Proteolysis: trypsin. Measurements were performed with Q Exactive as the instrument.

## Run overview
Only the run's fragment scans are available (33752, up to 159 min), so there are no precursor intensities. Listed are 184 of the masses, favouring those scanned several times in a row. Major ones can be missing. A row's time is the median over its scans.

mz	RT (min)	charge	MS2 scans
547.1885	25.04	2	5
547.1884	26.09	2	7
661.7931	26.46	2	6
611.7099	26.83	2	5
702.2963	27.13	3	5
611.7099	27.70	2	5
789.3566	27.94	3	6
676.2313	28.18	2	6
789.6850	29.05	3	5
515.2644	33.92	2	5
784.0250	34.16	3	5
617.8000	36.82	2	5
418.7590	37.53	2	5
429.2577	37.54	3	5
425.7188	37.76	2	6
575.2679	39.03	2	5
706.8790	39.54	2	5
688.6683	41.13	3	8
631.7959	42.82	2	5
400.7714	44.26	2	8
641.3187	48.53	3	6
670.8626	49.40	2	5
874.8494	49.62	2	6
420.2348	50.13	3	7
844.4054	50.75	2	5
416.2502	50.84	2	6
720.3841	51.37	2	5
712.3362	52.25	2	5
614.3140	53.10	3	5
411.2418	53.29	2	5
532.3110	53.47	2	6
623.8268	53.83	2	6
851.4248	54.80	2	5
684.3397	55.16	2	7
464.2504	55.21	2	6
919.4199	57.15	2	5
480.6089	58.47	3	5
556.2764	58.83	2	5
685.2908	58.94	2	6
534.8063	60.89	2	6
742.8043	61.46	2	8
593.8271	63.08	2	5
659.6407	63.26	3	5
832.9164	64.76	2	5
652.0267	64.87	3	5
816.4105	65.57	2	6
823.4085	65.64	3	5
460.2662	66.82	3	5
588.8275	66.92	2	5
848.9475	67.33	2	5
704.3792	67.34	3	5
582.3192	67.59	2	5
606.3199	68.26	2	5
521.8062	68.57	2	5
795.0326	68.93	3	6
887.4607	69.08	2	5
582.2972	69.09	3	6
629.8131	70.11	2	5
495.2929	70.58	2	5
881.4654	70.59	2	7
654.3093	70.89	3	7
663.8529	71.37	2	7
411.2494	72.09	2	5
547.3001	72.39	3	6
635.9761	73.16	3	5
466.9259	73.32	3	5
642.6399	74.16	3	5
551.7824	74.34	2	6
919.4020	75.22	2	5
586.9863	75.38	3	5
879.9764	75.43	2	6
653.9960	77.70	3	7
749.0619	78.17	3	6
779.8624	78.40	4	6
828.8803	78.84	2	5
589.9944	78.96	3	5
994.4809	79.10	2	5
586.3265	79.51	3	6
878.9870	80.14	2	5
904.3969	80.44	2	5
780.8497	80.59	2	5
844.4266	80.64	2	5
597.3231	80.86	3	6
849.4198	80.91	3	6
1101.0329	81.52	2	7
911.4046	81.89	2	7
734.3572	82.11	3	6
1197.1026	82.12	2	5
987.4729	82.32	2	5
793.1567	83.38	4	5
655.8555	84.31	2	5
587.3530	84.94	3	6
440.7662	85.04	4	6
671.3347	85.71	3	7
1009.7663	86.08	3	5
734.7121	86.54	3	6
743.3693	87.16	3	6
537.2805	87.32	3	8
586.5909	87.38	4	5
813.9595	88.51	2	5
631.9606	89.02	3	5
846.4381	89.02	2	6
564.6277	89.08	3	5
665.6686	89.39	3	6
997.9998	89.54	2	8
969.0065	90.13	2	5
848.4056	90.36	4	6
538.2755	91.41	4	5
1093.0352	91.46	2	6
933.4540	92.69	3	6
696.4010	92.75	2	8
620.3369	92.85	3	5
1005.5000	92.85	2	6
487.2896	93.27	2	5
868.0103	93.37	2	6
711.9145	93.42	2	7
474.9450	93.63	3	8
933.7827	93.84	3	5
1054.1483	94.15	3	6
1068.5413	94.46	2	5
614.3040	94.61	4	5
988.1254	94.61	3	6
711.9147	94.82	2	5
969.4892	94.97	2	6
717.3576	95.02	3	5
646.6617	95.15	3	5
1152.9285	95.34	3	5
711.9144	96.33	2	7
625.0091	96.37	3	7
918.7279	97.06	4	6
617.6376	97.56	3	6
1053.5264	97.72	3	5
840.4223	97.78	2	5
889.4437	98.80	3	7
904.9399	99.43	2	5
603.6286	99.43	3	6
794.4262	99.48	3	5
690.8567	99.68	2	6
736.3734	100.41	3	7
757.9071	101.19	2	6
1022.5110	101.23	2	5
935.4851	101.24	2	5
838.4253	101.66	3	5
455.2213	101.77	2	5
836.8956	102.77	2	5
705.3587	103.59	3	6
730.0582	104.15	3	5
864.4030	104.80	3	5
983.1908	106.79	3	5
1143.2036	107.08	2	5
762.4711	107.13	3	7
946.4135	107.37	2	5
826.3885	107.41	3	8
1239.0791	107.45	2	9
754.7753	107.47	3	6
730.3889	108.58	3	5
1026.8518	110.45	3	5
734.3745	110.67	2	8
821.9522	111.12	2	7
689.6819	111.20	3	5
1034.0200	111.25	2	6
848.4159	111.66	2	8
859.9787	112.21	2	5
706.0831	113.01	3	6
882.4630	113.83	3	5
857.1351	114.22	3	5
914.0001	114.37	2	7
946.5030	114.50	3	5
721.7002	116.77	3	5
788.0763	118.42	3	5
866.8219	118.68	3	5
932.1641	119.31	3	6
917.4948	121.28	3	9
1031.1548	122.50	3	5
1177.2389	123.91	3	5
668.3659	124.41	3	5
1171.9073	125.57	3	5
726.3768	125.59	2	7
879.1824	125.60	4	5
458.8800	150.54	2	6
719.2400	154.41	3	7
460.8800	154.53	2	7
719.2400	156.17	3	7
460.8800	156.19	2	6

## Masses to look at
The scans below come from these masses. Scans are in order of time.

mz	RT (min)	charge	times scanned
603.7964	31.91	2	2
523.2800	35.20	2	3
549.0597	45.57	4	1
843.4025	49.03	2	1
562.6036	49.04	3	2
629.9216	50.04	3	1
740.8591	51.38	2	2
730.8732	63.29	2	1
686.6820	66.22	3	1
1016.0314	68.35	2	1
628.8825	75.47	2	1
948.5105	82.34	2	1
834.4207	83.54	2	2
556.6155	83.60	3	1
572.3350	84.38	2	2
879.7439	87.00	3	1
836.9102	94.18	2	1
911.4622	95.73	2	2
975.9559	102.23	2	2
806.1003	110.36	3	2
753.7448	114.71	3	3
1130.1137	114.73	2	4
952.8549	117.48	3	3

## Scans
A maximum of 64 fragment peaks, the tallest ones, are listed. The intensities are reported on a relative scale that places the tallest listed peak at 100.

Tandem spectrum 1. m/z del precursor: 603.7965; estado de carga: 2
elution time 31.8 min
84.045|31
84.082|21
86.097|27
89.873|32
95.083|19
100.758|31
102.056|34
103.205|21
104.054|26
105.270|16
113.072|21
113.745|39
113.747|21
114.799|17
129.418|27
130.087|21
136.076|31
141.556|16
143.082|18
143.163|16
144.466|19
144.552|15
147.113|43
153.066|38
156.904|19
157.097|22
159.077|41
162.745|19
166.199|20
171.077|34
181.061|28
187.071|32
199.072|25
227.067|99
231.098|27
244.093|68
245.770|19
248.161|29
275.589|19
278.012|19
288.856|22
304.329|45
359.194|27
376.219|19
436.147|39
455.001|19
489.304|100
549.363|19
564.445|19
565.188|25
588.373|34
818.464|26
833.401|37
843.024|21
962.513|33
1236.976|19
Peptide: EDGSTEVIQTK
Probability: 99%
Marked peaks: 147.113 (y1), 248.161 (y2), 376.219 (y3), 489.304 (y4), 588.373 (y5), 818.464 (y7), 962.513 (y9), 130.087 (y1-NH3), 359.194 (y3-NH3), 227.067 (b2-H2O), 102.056 (a1), 84.045 (immonium E-H2O), 84.082 (immonium K-NH3), 86.097 (immonium L/I)

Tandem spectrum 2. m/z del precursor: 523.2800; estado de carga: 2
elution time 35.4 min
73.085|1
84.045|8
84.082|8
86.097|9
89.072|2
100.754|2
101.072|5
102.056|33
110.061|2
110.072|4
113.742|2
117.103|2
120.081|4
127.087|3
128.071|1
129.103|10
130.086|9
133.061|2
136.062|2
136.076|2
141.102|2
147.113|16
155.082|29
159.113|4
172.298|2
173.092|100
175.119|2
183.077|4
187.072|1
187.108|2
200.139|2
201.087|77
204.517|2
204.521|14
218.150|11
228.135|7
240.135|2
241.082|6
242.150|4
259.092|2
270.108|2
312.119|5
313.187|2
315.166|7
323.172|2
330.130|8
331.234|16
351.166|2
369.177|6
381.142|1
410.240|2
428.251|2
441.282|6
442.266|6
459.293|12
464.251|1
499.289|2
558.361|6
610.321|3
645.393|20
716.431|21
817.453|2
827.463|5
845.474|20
Peptide: AEEEKQLAK
Probability: 90%
Marked peaks: 147.113 (y1), 218.150 (y2), 331.234 (y3), 459.293 (y4), 716.431 (y6), 845.474 (y7), 201.087 (b2), 330.130 (b3), 129.103 (y1-H2O), 130.086 (y1-NH3), 200.139 (y2-H2O), 441.282 (y4-H2O), 442.266 (y4-NH3), 827.463 (y7-H2O), 183.077 (b2-H2O), 312.119 (b3-H2O), 173.092 (a2), 241.082 (int. EE-H2O), 242.150 (int. QL), 259.092 (int. EE), 313.187 (int. QLA), 499.289 (int. EKQL), 84.045 (immonium E-H2O), 84.082 (immonium K-NH3), 86.097 (immonium L/I), 101.072 (immonium Q), 102.056 (immonium E)

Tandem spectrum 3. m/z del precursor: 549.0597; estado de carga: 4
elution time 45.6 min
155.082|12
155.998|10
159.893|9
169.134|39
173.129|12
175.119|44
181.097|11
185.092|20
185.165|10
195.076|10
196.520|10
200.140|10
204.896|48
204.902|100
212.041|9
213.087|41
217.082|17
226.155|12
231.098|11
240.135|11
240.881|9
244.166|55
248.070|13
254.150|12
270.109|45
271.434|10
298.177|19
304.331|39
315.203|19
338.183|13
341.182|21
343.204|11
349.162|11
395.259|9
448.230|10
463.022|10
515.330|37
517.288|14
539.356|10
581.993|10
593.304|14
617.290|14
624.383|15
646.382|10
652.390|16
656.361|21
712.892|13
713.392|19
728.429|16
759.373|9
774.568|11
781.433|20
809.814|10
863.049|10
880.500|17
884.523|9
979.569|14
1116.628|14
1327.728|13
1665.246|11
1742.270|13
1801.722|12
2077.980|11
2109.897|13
Peptide: TEKPVTLPPNHVVEHQIVR
Probability: 99%
Marked peaks: 175.119 (y1), 515.330 (y4), 652.390 (y5), 781.433 (y6), 880.500 (y7), 979.569 (y8), 1116.628 (y9), 1327.728 (y11), 712.892 (y12^2+), 231.098 (b2), 656.361 (b6), 213.087 (b2-H2O), 341.182 (b3-H2O), 298.177 (int. PVT), 349.162 (int. PNH), 448.230 (int. PNHV), 713.392 (y12^2+ iso1)

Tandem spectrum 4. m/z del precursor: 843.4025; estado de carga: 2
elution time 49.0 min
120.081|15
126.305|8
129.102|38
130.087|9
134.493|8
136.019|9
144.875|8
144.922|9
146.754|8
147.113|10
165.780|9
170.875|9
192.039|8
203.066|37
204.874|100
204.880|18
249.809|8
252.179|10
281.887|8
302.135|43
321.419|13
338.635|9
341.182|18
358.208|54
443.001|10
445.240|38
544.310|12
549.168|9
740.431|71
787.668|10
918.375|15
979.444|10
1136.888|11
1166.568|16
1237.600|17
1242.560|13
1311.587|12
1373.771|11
Peptide: SDVFAEC(+57.02)HPVVSPNK
Probability: 99%
Marked peaks: 147.113 (y1), 358.208 (y3), 445.240 (y4), 544.310 (y5), 740.431 (y7), 1166.568 (y10), 1237.600 (y11), 203.066 (b2), 302.135 (b3), 129.102 (y1-H2O), 130.087 (y1-NH3), 341.182 (y3-NH3), 120.081 (immonium F)

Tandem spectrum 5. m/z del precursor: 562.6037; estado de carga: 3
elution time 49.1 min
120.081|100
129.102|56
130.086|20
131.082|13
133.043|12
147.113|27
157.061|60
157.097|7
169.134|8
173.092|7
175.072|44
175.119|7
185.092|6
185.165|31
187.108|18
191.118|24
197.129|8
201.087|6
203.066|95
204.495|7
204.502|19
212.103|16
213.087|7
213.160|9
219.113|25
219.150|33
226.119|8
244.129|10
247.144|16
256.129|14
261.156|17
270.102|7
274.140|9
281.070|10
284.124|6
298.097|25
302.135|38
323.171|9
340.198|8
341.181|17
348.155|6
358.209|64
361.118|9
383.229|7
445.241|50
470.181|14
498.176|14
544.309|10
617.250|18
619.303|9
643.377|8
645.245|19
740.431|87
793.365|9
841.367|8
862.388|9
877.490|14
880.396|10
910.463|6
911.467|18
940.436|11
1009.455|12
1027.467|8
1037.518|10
Same neutral mass as scan 4, in a different charge state and at about the same time. Recurring here: that scan's b2, b3, y1, y3, y4, y5 and y7.
Peptide: SDVFAEC(+57.02)HPVVSPNK
Probability: 99%
Marked peaks: 147.113 (y1), 261.156 (y2), 131.082 (y2^2+), 358.209 (y3), 445.241 (y4), 544.309 (y5), 643.377 (y6), 740.431 (y7), 877.490 (y8), 1037.518 (y9), 619.303 (y11^2+), 203.066 (b2), 302.135 (b3), 129.102 (y1-H2O), 130.086 (y1-NH3), 244.129 (y2-NH3), 340.198 (y3-H2O), 341.181 (y3-NH3), 284.124 (b3-H2O), 175.072 (a2), 274.140 (a3), 157.097 (int. SP-CO), 169.134 (int. PV-CO), 173.092 (int. AE-CO), 185.092 (int. SP), 187.108 (int. VS), 191.118 (int. FA-CO), 197.129 (int. PV), 201.087 (int. AE), 212.103 (int. PN), 219.113 (int. FA), 219.150 (int. VF-CO), 247.144 (int. VF), 270.102 (int. C(+57.02)H-CO), 298.097 (int. C(+57.02)H), 348.155 (int. FAE), 361.118 (int. AEC(+57.02)), 383.229 (int. PVVS), 498.176 (int. AEC(+57.02)H), 120.081 (immonium F), 133.043 (immonium C(cam))

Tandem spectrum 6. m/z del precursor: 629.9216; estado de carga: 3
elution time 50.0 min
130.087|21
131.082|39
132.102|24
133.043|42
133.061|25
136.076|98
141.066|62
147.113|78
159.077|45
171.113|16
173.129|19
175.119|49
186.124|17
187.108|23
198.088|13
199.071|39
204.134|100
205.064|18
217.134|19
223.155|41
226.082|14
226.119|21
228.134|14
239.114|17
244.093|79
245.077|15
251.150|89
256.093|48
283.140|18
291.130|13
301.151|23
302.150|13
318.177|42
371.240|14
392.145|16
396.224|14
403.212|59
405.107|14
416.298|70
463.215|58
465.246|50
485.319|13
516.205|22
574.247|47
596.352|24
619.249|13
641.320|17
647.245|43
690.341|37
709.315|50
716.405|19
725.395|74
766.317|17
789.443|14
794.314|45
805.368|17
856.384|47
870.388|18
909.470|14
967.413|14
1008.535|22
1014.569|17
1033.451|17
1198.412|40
Peptide: DDREMFC(+57.02)EDVQSGDGK
Probability: 99%
Marked peaks: 147.113 (y1), 204.134 (y2), 463.215 (y5), 690.341 (y7), 805.368 (y8), 516.205 (b4), 647.245 (b5), 794.314 (b6), 1198.412 (b9), 130.087 (y1-NH3), 186.124 (y2-H2O), 187.108 (y2-NH3), 301.151 (y3-H2O), 574.247 (y6-NH3), 619.249 (a5), 766.317 (a6), 405.107 (int. C(+57.02)ED), 133.043 (immonium C(cam))

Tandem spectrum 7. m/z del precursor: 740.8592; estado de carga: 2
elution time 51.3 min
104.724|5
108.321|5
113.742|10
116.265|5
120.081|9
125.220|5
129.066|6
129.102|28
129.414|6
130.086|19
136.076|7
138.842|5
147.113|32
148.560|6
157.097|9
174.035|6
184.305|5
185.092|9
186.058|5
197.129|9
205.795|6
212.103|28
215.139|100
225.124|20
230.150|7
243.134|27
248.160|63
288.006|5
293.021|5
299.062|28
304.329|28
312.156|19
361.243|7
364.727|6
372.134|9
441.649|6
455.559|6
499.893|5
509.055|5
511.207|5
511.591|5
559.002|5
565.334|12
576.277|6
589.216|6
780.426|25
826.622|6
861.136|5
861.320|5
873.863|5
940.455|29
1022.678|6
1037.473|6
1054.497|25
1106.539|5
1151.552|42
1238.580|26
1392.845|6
Peptide: EISPNC(+57.02)SQGFITK
Probability: 99%
Marked peaks: 147.113 (y1), 248.160 (y2), 361.243 (y3), 565.334 (y5), 780.426 (y7), 940.455 (y8), 1054.497 (y9), 1151.552 (y10), 576.277 (y10^2+), 1238.580 (y11), 243.134 (b2), 129.102 (y1-H2O), 130.086 (y1-NH3), 230.150 (y2-H2O), 1037.473 (y9-NH3), 225.124 (b2-H2O), 312.156 (b3-H2O), 215.139 (a2), 157.097 (int. SP-CO), 185.092 (int. SP), 212.103 (int. PN), 372.134 (int. PNC(+57.02)), 120.081 (immonium F)

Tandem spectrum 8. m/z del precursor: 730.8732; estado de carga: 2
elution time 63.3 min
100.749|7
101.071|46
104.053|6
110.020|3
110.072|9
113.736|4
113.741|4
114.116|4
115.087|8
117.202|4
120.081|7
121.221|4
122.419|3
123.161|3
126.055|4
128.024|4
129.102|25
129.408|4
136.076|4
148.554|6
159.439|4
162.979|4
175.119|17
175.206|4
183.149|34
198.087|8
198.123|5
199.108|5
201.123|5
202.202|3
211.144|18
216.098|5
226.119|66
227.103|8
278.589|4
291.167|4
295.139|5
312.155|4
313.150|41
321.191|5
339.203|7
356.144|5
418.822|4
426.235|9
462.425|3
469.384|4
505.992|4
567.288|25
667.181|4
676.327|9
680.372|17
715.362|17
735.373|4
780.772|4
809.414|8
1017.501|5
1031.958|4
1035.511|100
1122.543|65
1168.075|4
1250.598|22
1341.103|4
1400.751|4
Peptide: LPQSPEEIGTSFR
Probability: 99%
Marked peaks: 175.119 (y1), 567.288 (y5), 680.372 (y6), 809.414 (y7), 1035.511 (y9), 1122.543 (y10), 1250.598 (y11), 211.144 (b2), 339.203 (b3), 426.235 (b4), 1017.501 (y9-H2O), 321.191 (b3-H2O), 183.149 (a2), 198.087 (int. QS-H2O), 198.123 (int. PQ-CO), 199.108 (int. PE-CO), 216.098 (int. QS), 226.119 (int. PQ), 227.103 (int. PE), 295.139 (int. PQS-H2O), 313.150 (int. PQS), 356.144 (int. PEE), 101.071 (immonium Q), 120.081 (immonium F)

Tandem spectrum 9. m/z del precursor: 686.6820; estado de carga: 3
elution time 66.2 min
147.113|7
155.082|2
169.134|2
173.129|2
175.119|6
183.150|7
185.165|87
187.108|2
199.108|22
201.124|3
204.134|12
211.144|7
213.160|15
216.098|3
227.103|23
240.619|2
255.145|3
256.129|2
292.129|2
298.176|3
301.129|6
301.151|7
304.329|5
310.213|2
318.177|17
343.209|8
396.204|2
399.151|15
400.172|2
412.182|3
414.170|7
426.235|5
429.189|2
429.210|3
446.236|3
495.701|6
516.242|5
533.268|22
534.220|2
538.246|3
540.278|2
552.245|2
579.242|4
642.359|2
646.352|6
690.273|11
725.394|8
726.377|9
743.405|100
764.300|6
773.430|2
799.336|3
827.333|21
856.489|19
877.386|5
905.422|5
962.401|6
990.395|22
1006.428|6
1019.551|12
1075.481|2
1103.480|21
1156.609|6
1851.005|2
Peptide: no peptide assigned

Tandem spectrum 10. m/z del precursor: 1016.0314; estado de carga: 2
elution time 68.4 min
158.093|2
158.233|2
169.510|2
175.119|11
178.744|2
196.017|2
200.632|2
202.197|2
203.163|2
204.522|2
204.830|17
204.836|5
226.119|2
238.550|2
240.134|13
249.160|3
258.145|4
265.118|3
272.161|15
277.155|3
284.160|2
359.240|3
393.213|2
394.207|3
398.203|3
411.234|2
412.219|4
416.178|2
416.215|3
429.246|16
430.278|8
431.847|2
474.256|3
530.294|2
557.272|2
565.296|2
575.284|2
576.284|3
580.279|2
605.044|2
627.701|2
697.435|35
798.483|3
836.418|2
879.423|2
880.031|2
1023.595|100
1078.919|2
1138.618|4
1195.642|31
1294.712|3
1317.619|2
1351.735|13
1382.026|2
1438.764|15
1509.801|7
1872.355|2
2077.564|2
Peptide: GSIYTASGVGDPQTPGIAAIR
Probability: 99%
Marked peaks: 175.119 (y1), 359.240 (y3), 430.278 (y4), 697.435 (y7), 798.483 (y8), 1023.595 (y10), 1138.618 (y11), 1195.642 (y12), 1294.712 (y13), 1351.735 (y14), 1438.764 (y15), 1509.801 (y16), 258.145 (b3), 836.418 (b9), 158.093 (y1-NH3), 240.134 (b3-H2O), 575.284 (b6-H2O), 226.119 (int. PQ), 249.160 (int. IY-CO), 265.118 (int. YT), 277.155 (int. IY)

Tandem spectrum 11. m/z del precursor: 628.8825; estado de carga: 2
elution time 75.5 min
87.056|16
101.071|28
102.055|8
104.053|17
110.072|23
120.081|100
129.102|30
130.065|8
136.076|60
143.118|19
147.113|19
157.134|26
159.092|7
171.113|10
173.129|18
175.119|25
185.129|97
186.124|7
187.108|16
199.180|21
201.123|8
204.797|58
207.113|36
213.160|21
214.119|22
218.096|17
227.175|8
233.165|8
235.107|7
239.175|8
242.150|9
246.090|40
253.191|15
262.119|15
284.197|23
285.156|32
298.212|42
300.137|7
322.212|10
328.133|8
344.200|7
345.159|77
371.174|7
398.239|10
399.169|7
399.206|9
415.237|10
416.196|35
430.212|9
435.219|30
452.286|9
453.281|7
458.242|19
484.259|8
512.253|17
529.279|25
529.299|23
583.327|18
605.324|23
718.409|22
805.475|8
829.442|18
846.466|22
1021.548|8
Peptide: IALIQLAVSSNK
Probability: 99%
Marked peaks: 147.113 (y1), 435.219 (y4), 605.324 (y6), 718.409 (y7), 846.466 (y8), 185.129 (b2), 298.212 (b3), 129.102 (y1-H2O), 829.442 (y8-NH3), 157.134 (a2), 284.197 (int. LAV), 87.056 (immonium N), 101.071 (immonium Q)

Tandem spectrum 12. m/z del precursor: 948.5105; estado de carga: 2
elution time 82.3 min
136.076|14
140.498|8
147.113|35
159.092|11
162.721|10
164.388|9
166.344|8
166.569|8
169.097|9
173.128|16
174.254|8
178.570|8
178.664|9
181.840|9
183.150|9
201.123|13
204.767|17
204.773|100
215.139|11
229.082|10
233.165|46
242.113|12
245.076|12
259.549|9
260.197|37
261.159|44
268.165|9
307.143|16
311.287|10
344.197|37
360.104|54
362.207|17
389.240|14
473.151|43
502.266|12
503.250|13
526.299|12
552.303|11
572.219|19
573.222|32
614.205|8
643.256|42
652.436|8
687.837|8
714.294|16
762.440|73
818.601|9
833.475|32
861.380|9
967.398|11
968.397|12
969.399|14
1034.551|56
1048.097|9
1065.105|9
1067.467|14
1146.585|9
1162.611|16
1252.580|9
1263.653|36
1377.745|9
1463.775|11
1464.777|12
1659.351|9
Peptide: LFTASLTQSNAPLYELK
Probability: 99%
Marked peaks: 147.113 (y1), 260.197 (y2), 389.240 (y3), 552.303 (y4), 762.440 (y6), 833.475 (y7), 1034.551 (y9), 1162.611 (y10), 1263.653 (y11), 1463.775 (y13), 261.159 (b2), 362.207 (b3), 344.197 (b3-H2O), 502.266 (b5-H2O), 233.165 (a2), 169.097 (int. AP), 173.128 (int. SL-CO), 201.123 (int. SL), 215.139 (int. LT), 503.250 (int. PLYE), 136.076 (immonium Y), 1464.777 (y13 iso1)

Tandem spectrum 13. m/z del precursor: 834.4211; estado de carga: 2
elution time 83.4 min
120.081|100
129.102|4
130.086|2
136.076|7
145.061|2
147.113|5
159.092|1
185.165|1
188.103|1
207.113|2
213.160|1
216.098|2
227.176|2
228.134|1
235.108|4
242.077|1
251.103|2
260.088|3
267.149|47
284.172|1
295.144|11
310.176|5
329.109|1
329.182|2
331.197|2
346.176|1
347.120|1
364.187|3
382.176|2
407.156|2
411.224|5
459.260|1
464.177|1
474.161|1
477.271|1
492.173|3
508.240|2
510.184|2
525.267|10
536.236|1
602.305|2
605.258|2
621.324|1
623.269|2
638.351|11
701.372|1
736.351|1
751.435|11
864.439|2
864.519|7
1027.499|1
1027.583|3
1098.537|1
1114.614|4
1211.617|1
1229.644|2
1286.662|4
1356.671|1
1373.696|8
Peptide: FFSGDSYIILNTYK
Probability: 99%
Marked peaks: 147.113 (y1), 310.176 (y2), 411.224 (y3), 525.267 (y4), 638.351 (y5), 751.435 (y6), 864.519 (y7), 1027.583 (y8), 1114.614 (y9), 1229.644 (y10), 1286.662 (y11), 1373.696 (y12), 295.144 (b2), 382.176 (b3), 129.102 (y1-H2O), 130.086 (y1-NH3), 508.240 (y4-NH3), 621.324 (y5-NH3), 1356.671 (y12-NH3), 267.149 (a2), 145.061 (int. SG), 188.103 (int. NT-CO), 207.113 (int. FS-CO), 216.098 (int. NT), 227.176 (int. II), 228.134 (int. LN), 235.108 (int. FS), 242.077 (int. SGD-H2O), 251.103 (int. SY), 260.088 (int. SGD), 329.182 (int. LNT), 346.176 (int. SYI-H2O), 347.120 (int. SGDS), 364.187 (int. SYI), 407.156 (int. FSGD), 477.271 (int. SYII), 120.081 (immonium F), 136.076 (immonium Y)

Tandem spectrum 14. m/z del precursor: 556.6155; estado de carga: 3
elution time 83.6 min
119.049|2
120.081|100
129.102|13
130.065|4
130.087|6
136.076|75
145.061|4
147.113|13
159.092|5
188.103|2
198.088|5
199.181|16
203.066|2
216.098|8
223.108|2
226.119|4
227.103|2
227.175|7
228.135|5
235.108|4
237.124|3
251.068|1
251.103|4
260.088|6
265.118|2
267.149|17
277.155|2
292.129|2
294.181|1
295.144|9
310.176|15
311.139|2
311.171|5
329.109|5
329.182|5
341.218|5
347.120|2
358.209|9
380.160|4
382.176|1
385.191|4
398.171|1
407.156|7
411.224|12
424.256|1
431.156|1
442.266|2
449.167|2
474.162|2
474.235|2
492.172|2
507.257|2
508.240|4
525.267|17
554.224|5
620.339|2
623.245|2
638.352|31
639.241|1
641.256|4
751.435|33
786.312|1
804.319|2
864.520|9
Same neutral mass as scan 13, at another charge and at about the same time. The peaks in common include scan 13's b3, y1, y2, y3, y4, y5, y6 and y7.
Peptide: FFSGDSYIILNTYK
Probability: 99%
Marked peaks: 147.113 (y1), 310.176 (y2), 411.224 (y3), 525.267 (y4), 638.352 (y5), 751.435 (y6), 864.520 (y7), 295.144 (b2), 382.176 (b3), 554.224 (b5), 641.256 (b6), 804.319 (b7), 129.102 (y1-H2O), 130.087 (y1-NH3), 507.257 (y4-H2O), 508.240 (y4-NH3), 620.339 (y5-H2O), 623.245 (b6-H2O), 786.312 (b7-H2O), 267.149 (a2), 145.061 (int. SG), 188.103 (int. NT-CO), 198.088 (int. NT-H2O), 199.181 (int. II-CO), 203.066 (int. DS), 216.098 (int. NT), 223.108 (int. SY-CO), 227.175 (int. II), 228.135 (int. LN), 235.108 (int. FS), 237.124 (int. TY-CO), 251.103 (int. SY), 260.088 (int. SGD), 265.118 (int. TY), 277.155 (int. YI), 292.129 (int. FSG), 311.171 (int. LNT-H2O), 329.182 (int. LNT), 341.218 (int. ILN), 347.120 (int. SGDS), 407.156 (int. FSGD), 442.266 (int. ILNT), 120.081 (immonium F), 136.076 (immonium Y)

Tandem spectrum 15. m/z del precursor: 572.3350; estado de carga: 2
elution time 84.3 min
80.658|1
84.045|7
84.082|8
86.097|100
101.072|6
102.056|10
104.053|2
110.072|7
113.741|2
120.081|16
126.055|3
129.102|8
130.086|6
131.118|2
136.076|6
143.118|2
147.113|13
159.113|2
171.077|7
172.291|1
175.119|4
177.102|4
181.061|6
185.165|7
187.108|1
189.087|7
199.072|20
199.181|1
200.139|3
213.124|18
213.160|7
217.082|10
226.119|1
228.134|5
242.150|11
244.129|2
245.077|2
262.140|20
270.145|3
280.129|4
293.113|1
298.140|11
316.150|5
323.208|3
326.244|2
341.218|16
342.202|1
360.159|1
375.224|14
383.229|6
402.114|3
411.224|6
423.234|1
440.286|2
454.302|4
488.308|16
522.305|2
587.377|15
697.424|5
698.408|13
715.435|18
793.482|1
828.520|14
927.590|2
Peptide: ESVIQVLIDK
Probability: 99%
Marked peaks: 147.113 (y1), 262.140 (y2), 375.224 (y3), 488.308 (y4), 587.377 (y5), 715.435 (y6), 828.520 (y7), 927.590 (y8), 217.082 (b2), 316.150 (b3), 129.102 (y1-H2O), 130.086 (y1-NH3), 244.129 (y2-H2O), 697.424 (y6-H2O), 698.408 (y6-NH3), 199.072 (b2-H2O), 298.140 (b3-H2O), 411.224 (b4-H2O), 102.056 (a1), 189.087 (a2), 159.113 (int. SV-CO), 185.165 (int. VI-CO), 187.108 (int. SV), 200.139 (int. QV-CO), 213.160 (int. VI), 228.134 (int. QV), 242.150 (int. IQ), 326.244 (int. VLI), 341.218 (int. VIQ), 342.202 (int. LID), 440.286 (int. VIQV), 454.302 (int. IQVL), 84.045 (immonium E-H2O), 84.082 (immonium K-NH3), 86.097 (immonium L/I), 101.072 (immonium Q)

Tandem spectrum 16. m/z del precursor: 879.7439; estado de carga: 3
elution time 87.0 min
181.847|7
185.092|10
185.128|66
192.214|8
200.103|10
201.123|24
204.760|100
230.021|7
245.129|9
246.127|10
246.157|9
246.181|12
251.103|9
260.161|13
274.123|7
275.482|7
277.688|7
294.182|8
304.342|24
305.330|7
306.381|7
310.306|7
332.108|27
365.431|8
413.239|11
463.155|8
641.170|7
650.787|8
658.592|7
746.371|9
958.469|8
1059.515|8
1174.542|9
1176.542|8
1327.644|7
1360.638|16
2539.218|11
Peptide: ALLDYC(+57.02)QDNALSVDTSHIMDEVK
Probability: 90%
Marked peaks: 246.181 (y2), 958.469 (y8), 1059.515 (y9), 1174.542 (y10), 1360.638 (y12), 185.128 (b2), 413.239 (b4)

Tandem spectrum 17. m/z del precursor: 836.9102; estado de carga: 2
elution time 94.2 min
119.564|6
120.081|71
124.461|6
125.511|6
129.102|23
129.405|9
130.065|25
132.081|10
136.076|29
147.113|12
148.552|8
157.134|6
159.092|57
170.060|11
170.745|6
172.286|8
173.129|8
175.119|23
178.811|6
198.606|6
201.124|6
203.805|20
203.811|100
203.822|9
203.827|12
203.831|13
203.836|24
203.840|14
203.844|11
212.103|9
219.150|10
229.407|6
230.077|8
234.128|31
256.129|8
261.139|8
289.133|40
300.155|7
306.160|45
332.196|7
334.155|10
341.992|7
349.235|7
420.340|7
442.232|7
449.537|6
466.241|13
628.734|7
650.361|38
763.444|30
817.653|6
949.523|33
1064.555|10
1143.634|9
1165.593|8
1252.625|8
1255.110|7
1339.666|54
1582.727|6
Peptide: WFSSTDWIAIYQR
Probability: 99%
Marked peaks: 175.119 (y1), 466.241 (y3), 650.361 (y5), 763.444 (y6), 949.523 (y7), 1064.555 (y8), 1165.593 (y9), 1252.625 (y10), 1339.666 (y11), 334.155 (b2), 306.160 (a2), 120.081 (immonium F), 136.076 (immonium Y), 159.092 (immonium W)

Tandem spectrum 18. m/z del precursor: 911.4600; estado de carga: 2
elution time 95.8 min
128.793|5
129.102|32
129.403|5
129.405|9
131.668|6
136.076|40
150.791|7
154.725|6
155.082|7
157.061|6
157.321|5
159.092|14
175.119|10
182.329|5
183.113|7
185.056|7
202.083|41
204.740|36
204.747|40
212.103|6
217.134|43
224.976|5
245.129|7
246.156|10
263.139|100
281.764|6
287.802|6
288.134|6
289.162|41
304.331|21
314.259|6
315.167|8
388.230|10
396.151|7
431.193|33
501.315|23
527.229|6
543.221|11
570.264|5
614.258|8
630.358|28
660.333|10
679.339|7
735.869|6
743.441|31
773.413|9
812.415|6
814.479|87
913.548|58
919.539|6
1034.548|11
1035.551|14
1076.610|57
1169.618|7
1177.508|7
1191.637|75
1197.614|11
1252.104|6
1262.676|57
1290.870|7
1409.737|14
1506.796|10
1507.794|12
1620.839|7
Peptide: NSGGPFADYVALELVGGR
Probability: 99%
Marked peaks: 175.119 (y1), 289.162 (y3), 388.230 (y4), 501.315 (y5), 630.358 (y6), 743.441 (y7), 814.479 (y8), 913.548 (y9), 1076.610 (y10), 1191.637 (y11), 1262.676 (y12), 1409.737 (y13), 1506.796 (y14), 1620.839 (y16), 202.083 (b2), 773.413 (y15-H2O^2+), 185.056 (b2-NH3), 396.151 (b5-NH3), 543.221 (b6-NH3), 614.258 (b7-NH3), 155.082 (int. GP), 212.103 (int. GGP), 217.134 (int. PF-CO), 245.129 (int. PF), 263.139 (int. YV), 431.193 (int. PFAD), 136.076 (immonium Y), 1507.794 (y14 iso1)

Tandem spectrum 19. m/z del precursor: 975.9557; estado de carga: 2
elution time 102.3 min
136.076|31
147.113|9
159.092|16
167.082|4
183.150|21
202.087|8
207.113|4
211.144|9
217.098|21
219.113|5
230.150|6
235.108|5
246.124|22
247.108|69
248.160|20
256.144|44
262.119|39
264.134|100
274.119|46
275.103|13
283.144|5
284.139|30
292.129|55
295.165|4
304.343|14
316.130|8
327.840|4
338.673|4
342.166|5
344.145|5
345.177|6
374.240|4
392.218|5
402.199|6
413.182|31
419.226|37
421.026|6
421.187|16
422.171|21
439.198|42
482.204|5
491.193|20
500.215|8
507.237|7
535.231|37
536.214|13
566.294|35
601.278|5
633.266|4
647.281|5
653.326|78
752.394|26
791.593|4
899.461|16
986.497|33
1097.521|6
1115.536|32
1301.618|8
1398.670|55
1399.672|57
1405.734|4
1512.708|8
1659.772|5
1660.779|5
Peptide: QYFNPWESFVSFGNTK
Probability: 99%
Marked peaks: 147.113 (y1), 248.160 (y2), 419.226 (y4), 566.294 (y5), 653.326 (y6), 752.394 (y7), 899.461 (y8), 986.497 (y9), 1115.536 (y10), 1301.618 (y11), 1398.670 (y12), 1512.708 (y13), 1659.772 (y14), 292.129 (b2), 439.198 (b3), 230.150 (y2-H2O), 345.177 (y3-NH3), 402.199 (y4-NH3), 1097.521 (y10-H2O), 274.119 (b2-H2O), 275.103 (b2-NH3), 421.187 (b3-H2O), 422.171 (b3-NH3), 535.231 (b4-H2O), 536.214 (b4-NH3), 633.266 (b5-NH3), 264.134 (a2), 207.113 (int. SF-CO), 217.098 (int. SF-H2O), 235.108 (int. SF), 256.144 (int. PW-CO), 262.119 (int. FN), 284.139 (int. PW), 316.130 (int. WE), 413.182 (int. PWE), 500.215 (int. PWES), 647.281 (int. PWESF), 136.076 (immonium Y), 159.092 (immonium W), 1399.672 (y12 iso1), 1660.779 (y14 iso1)

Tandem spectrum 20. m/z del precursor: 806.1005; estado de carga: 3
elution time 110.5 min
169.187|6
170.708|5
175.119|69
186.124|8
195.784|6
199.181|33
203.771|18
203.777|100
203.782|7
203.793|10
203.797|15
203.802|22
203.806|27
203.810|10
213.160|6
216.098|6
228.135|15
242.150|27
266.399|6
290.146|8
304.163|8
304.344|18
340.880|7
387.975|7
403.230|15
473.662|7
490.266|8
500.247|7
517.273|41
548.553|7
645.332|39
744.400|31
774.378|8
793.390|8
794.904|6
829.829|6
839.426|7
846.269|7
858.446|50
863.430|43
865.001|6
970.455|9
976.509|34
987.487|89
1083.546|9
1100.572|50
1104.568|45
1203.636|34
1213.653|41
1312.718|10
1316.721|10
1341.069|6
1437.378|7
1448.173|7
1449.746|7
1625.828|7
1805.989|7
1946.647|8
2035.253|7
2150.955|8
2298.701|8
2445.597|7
Peptide: KFDVNTSAIQVLIENVQNLDR
Probability: 99%
Marked peaks: 175.119 (y1), 290.146 (y2), 403.230 (y3), 517.273 (y4), 645.332 (y5), 744.400 (y6), 858.446 (y7), 987.487 (y8), 1100.572 (y9), 1213.653 (y10), 1312.718 (y11), 490.266 (b4), 863.430 (b8), 976.509 (b9), 1104.568 (b10), 1203.636 (b11), 1316.721 (b12), 500.247 (y4-NH3), 970.455 (y8-NH3), 1083.546 (y9-NH3), 774.378 (b7-H2O), 213.160 (int. VL), 216.098 (int. NT), 228.135 (int. QV), 242.150 (int. IQ)

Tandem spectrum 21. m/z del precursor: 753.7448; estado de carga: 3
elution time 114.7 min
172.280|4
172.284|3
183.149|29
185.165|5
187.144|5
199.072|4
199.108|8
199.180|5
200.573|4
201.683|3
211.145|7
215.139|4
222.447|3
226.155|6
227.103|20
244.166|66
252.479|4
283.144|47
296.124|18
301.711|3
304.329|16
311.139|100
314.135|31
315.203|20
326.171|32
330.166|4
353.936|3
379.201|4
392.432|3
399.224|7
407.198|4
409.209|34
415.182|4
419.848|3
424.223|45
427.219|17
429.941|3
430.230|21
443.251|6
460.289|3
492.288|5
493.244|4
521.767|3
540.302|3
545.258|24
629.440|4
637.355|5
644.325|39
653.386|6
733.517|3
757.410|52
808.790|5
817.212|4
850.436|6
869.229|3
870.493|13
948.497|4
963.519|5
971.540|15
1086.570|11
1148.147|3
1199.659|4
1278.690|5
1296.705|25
Peptide: YFILPESLPLDTLLVDDAPK
Probability: 99%
Marked peaks: 244.166 (y2), 315.203 (y3), 430.230 (y4), 545.258 (y5), 644.325 (y6), 757.410 (y7), 870.493 (y8), 971.540 (y9), 1086.570 (y10), 1199.659 (y11), 1296.705 (y12), 311.139 (b2), 424.223 (b3), 850.436 (b7), 963.519 (b8), 226.155 (y2-H2O), 1278.690 (y12-H2O), 283.144 (a2), 183.149 (int. LP-CO), 187.144 (int. TL-CO), 199.108 (int. PE-CO), 211.145 (int. LP), 215.139 (int. TL), 227.103 (int. PE), 296.124 (int. PES-H2O), 314.135 (int. PES), 326.171 (int. PLD), 330.166 (int. ESL), 427.219 (int. LPES), 443.251 (int. LDTL), 540.302 (int. PLDTL), 637.355 (int. PESLPL), 653.386 (int. PLDTLL)

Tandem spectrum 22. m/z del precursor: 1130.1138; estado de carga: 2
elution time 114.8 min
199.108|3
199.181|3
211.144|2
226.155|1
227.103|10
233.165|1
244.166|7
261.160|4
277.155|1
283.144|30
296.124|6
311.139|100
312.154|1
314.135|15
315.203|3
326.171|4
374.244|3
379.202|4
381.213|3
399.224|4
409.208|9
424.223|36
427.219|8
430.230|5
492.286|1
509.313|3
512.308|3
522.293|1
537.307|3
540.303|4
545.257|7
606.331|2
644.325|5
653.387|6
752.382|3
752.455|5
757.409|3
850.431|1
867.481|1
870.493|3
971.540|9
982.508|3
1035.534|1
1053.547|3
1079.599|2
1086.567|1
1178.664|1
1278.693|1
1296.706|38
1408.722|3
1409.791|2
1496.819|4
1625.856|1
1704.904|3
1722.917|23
The same neutral mass as scan 21, in a different charge state and at about the same time. Recurring here: that scan's y4, y5, y6, y7, y8, y9, y10 and y12.
Peptide: YFILPESLPLDTLLVDDAPK
Probability: 99%
Marked peaks: 244.166 (y2), 315.203 (y3), 430.230 (y4), 545.257 (y5), 644.325 (y6), 757.409 (y7), 870.493 (y8), 971.540 (y9), 1086.567 (y10), 1296.706 (y12), 1409.791 (y13), 1496.819 (y14), 1625.856 (y15), 1722.917 (y16), 311.139 (b2), 424.223 (b3), 537.307 (b4), 850.431 (b7), 226.155 (y2-H2O), 1278.693 (y12-H2O), 1704.904 (y16-H2O), 283.144 (a2), 509.313 (a4), 199.108 (int. PE-CO), 211.144 (int. LP), 227.103 (int. PE), 233.165 (int. FI-CO), 261.160 (int. FI), 296.124 (int. PES-H2O), 314.135 (int. PES), 326.171 (int. PLD), 374.244 (int. FIL), 427.219 (int. LPES), 540.303 (int. PLDTL), 653.387 (int. PLDTLL)

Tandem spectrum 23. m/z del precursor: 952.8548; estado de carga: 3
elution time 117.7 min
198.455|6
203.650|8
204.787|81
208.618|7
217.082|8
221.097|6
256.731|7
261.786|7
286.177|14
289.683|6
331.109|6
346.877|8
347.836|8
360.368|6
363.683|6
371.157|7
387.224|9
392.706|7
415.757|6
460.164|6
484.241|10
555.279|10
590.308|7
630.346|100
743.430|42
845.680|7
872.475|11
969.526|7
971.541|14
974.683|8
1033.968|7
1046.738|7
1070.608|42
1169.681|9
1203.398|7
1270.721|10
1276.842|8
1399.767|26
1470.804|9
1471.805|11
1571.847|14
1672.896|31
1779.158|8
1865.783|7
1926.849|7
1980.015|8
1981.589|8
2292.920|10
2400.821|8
Peptide: TAITDAAGVASLLTTAETVVVEIPKEEK
Probability: 90%
Marked peaks: 630.346 (y5), 743.430 (y6), 872.475 (y7), 971.541 (y8), 1070.608 (y9), 1169.681 (y10), 1270.721 (y11), 1399.767 (y12), 1470.804 (y13), 1571.847 (y14), 1672.896 (y15), 286.177 (b3), 387.224 (b4), 484.241 (b5-H2O), 555.279 (b6-H2O), 217.082 (int. TD), 1471.805 (y13 iso1)

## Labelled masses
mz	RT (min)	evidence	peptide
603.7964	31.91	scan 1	EDGSTEVIQTK
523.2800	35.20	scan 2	AEEEKQLAK
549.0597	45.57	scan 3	TEKPVTLPPNHVVEHQIVR
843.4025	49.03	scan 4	SDVFAEC(+57.02)HPVVSPNK
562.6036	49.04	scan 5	SDVFAEC(+57.02)HPVVSPNK
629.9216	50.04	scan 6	DDREMFC(+57.02)EDVQSGDGK
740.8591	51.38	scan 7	EISPNC(+57.02)SQGFITK
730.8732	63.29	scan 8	LPQSPEEIGTSFR
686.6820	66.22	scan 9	not assigned
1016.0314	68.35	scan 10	GSIYTASGVGDPQTPGIAAIR
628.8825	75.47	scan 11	IALIQLAVSSNK
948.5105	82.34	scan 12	LFTASLTQSNAPLYELK
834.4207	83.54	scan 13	FFSGDSYIILNTYK
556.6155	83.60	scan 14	FFSGDSYIILNTYK
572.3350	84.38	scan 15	ESVIQVLIDK
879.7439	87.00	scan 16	ALLDYC(+57.02)QDNALSVDTSHIMDEVK
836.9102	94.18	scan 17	WFSSTDWIAIYQR
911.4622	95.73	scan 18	NSGGPFADYVALELVGGR
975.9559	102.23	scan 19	QYFNPWESFVSFGNTK
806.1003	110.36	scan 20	KFDVNTSAIQVLIENVQNLDR
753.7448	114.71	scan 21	YFILPESLPLDTLLVDDAPK
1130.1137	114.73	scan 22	YFILPESLPLDTLLVDDAPK
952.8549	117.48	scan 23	TAITDAAGVASLLTTAETVVVEIPKEEK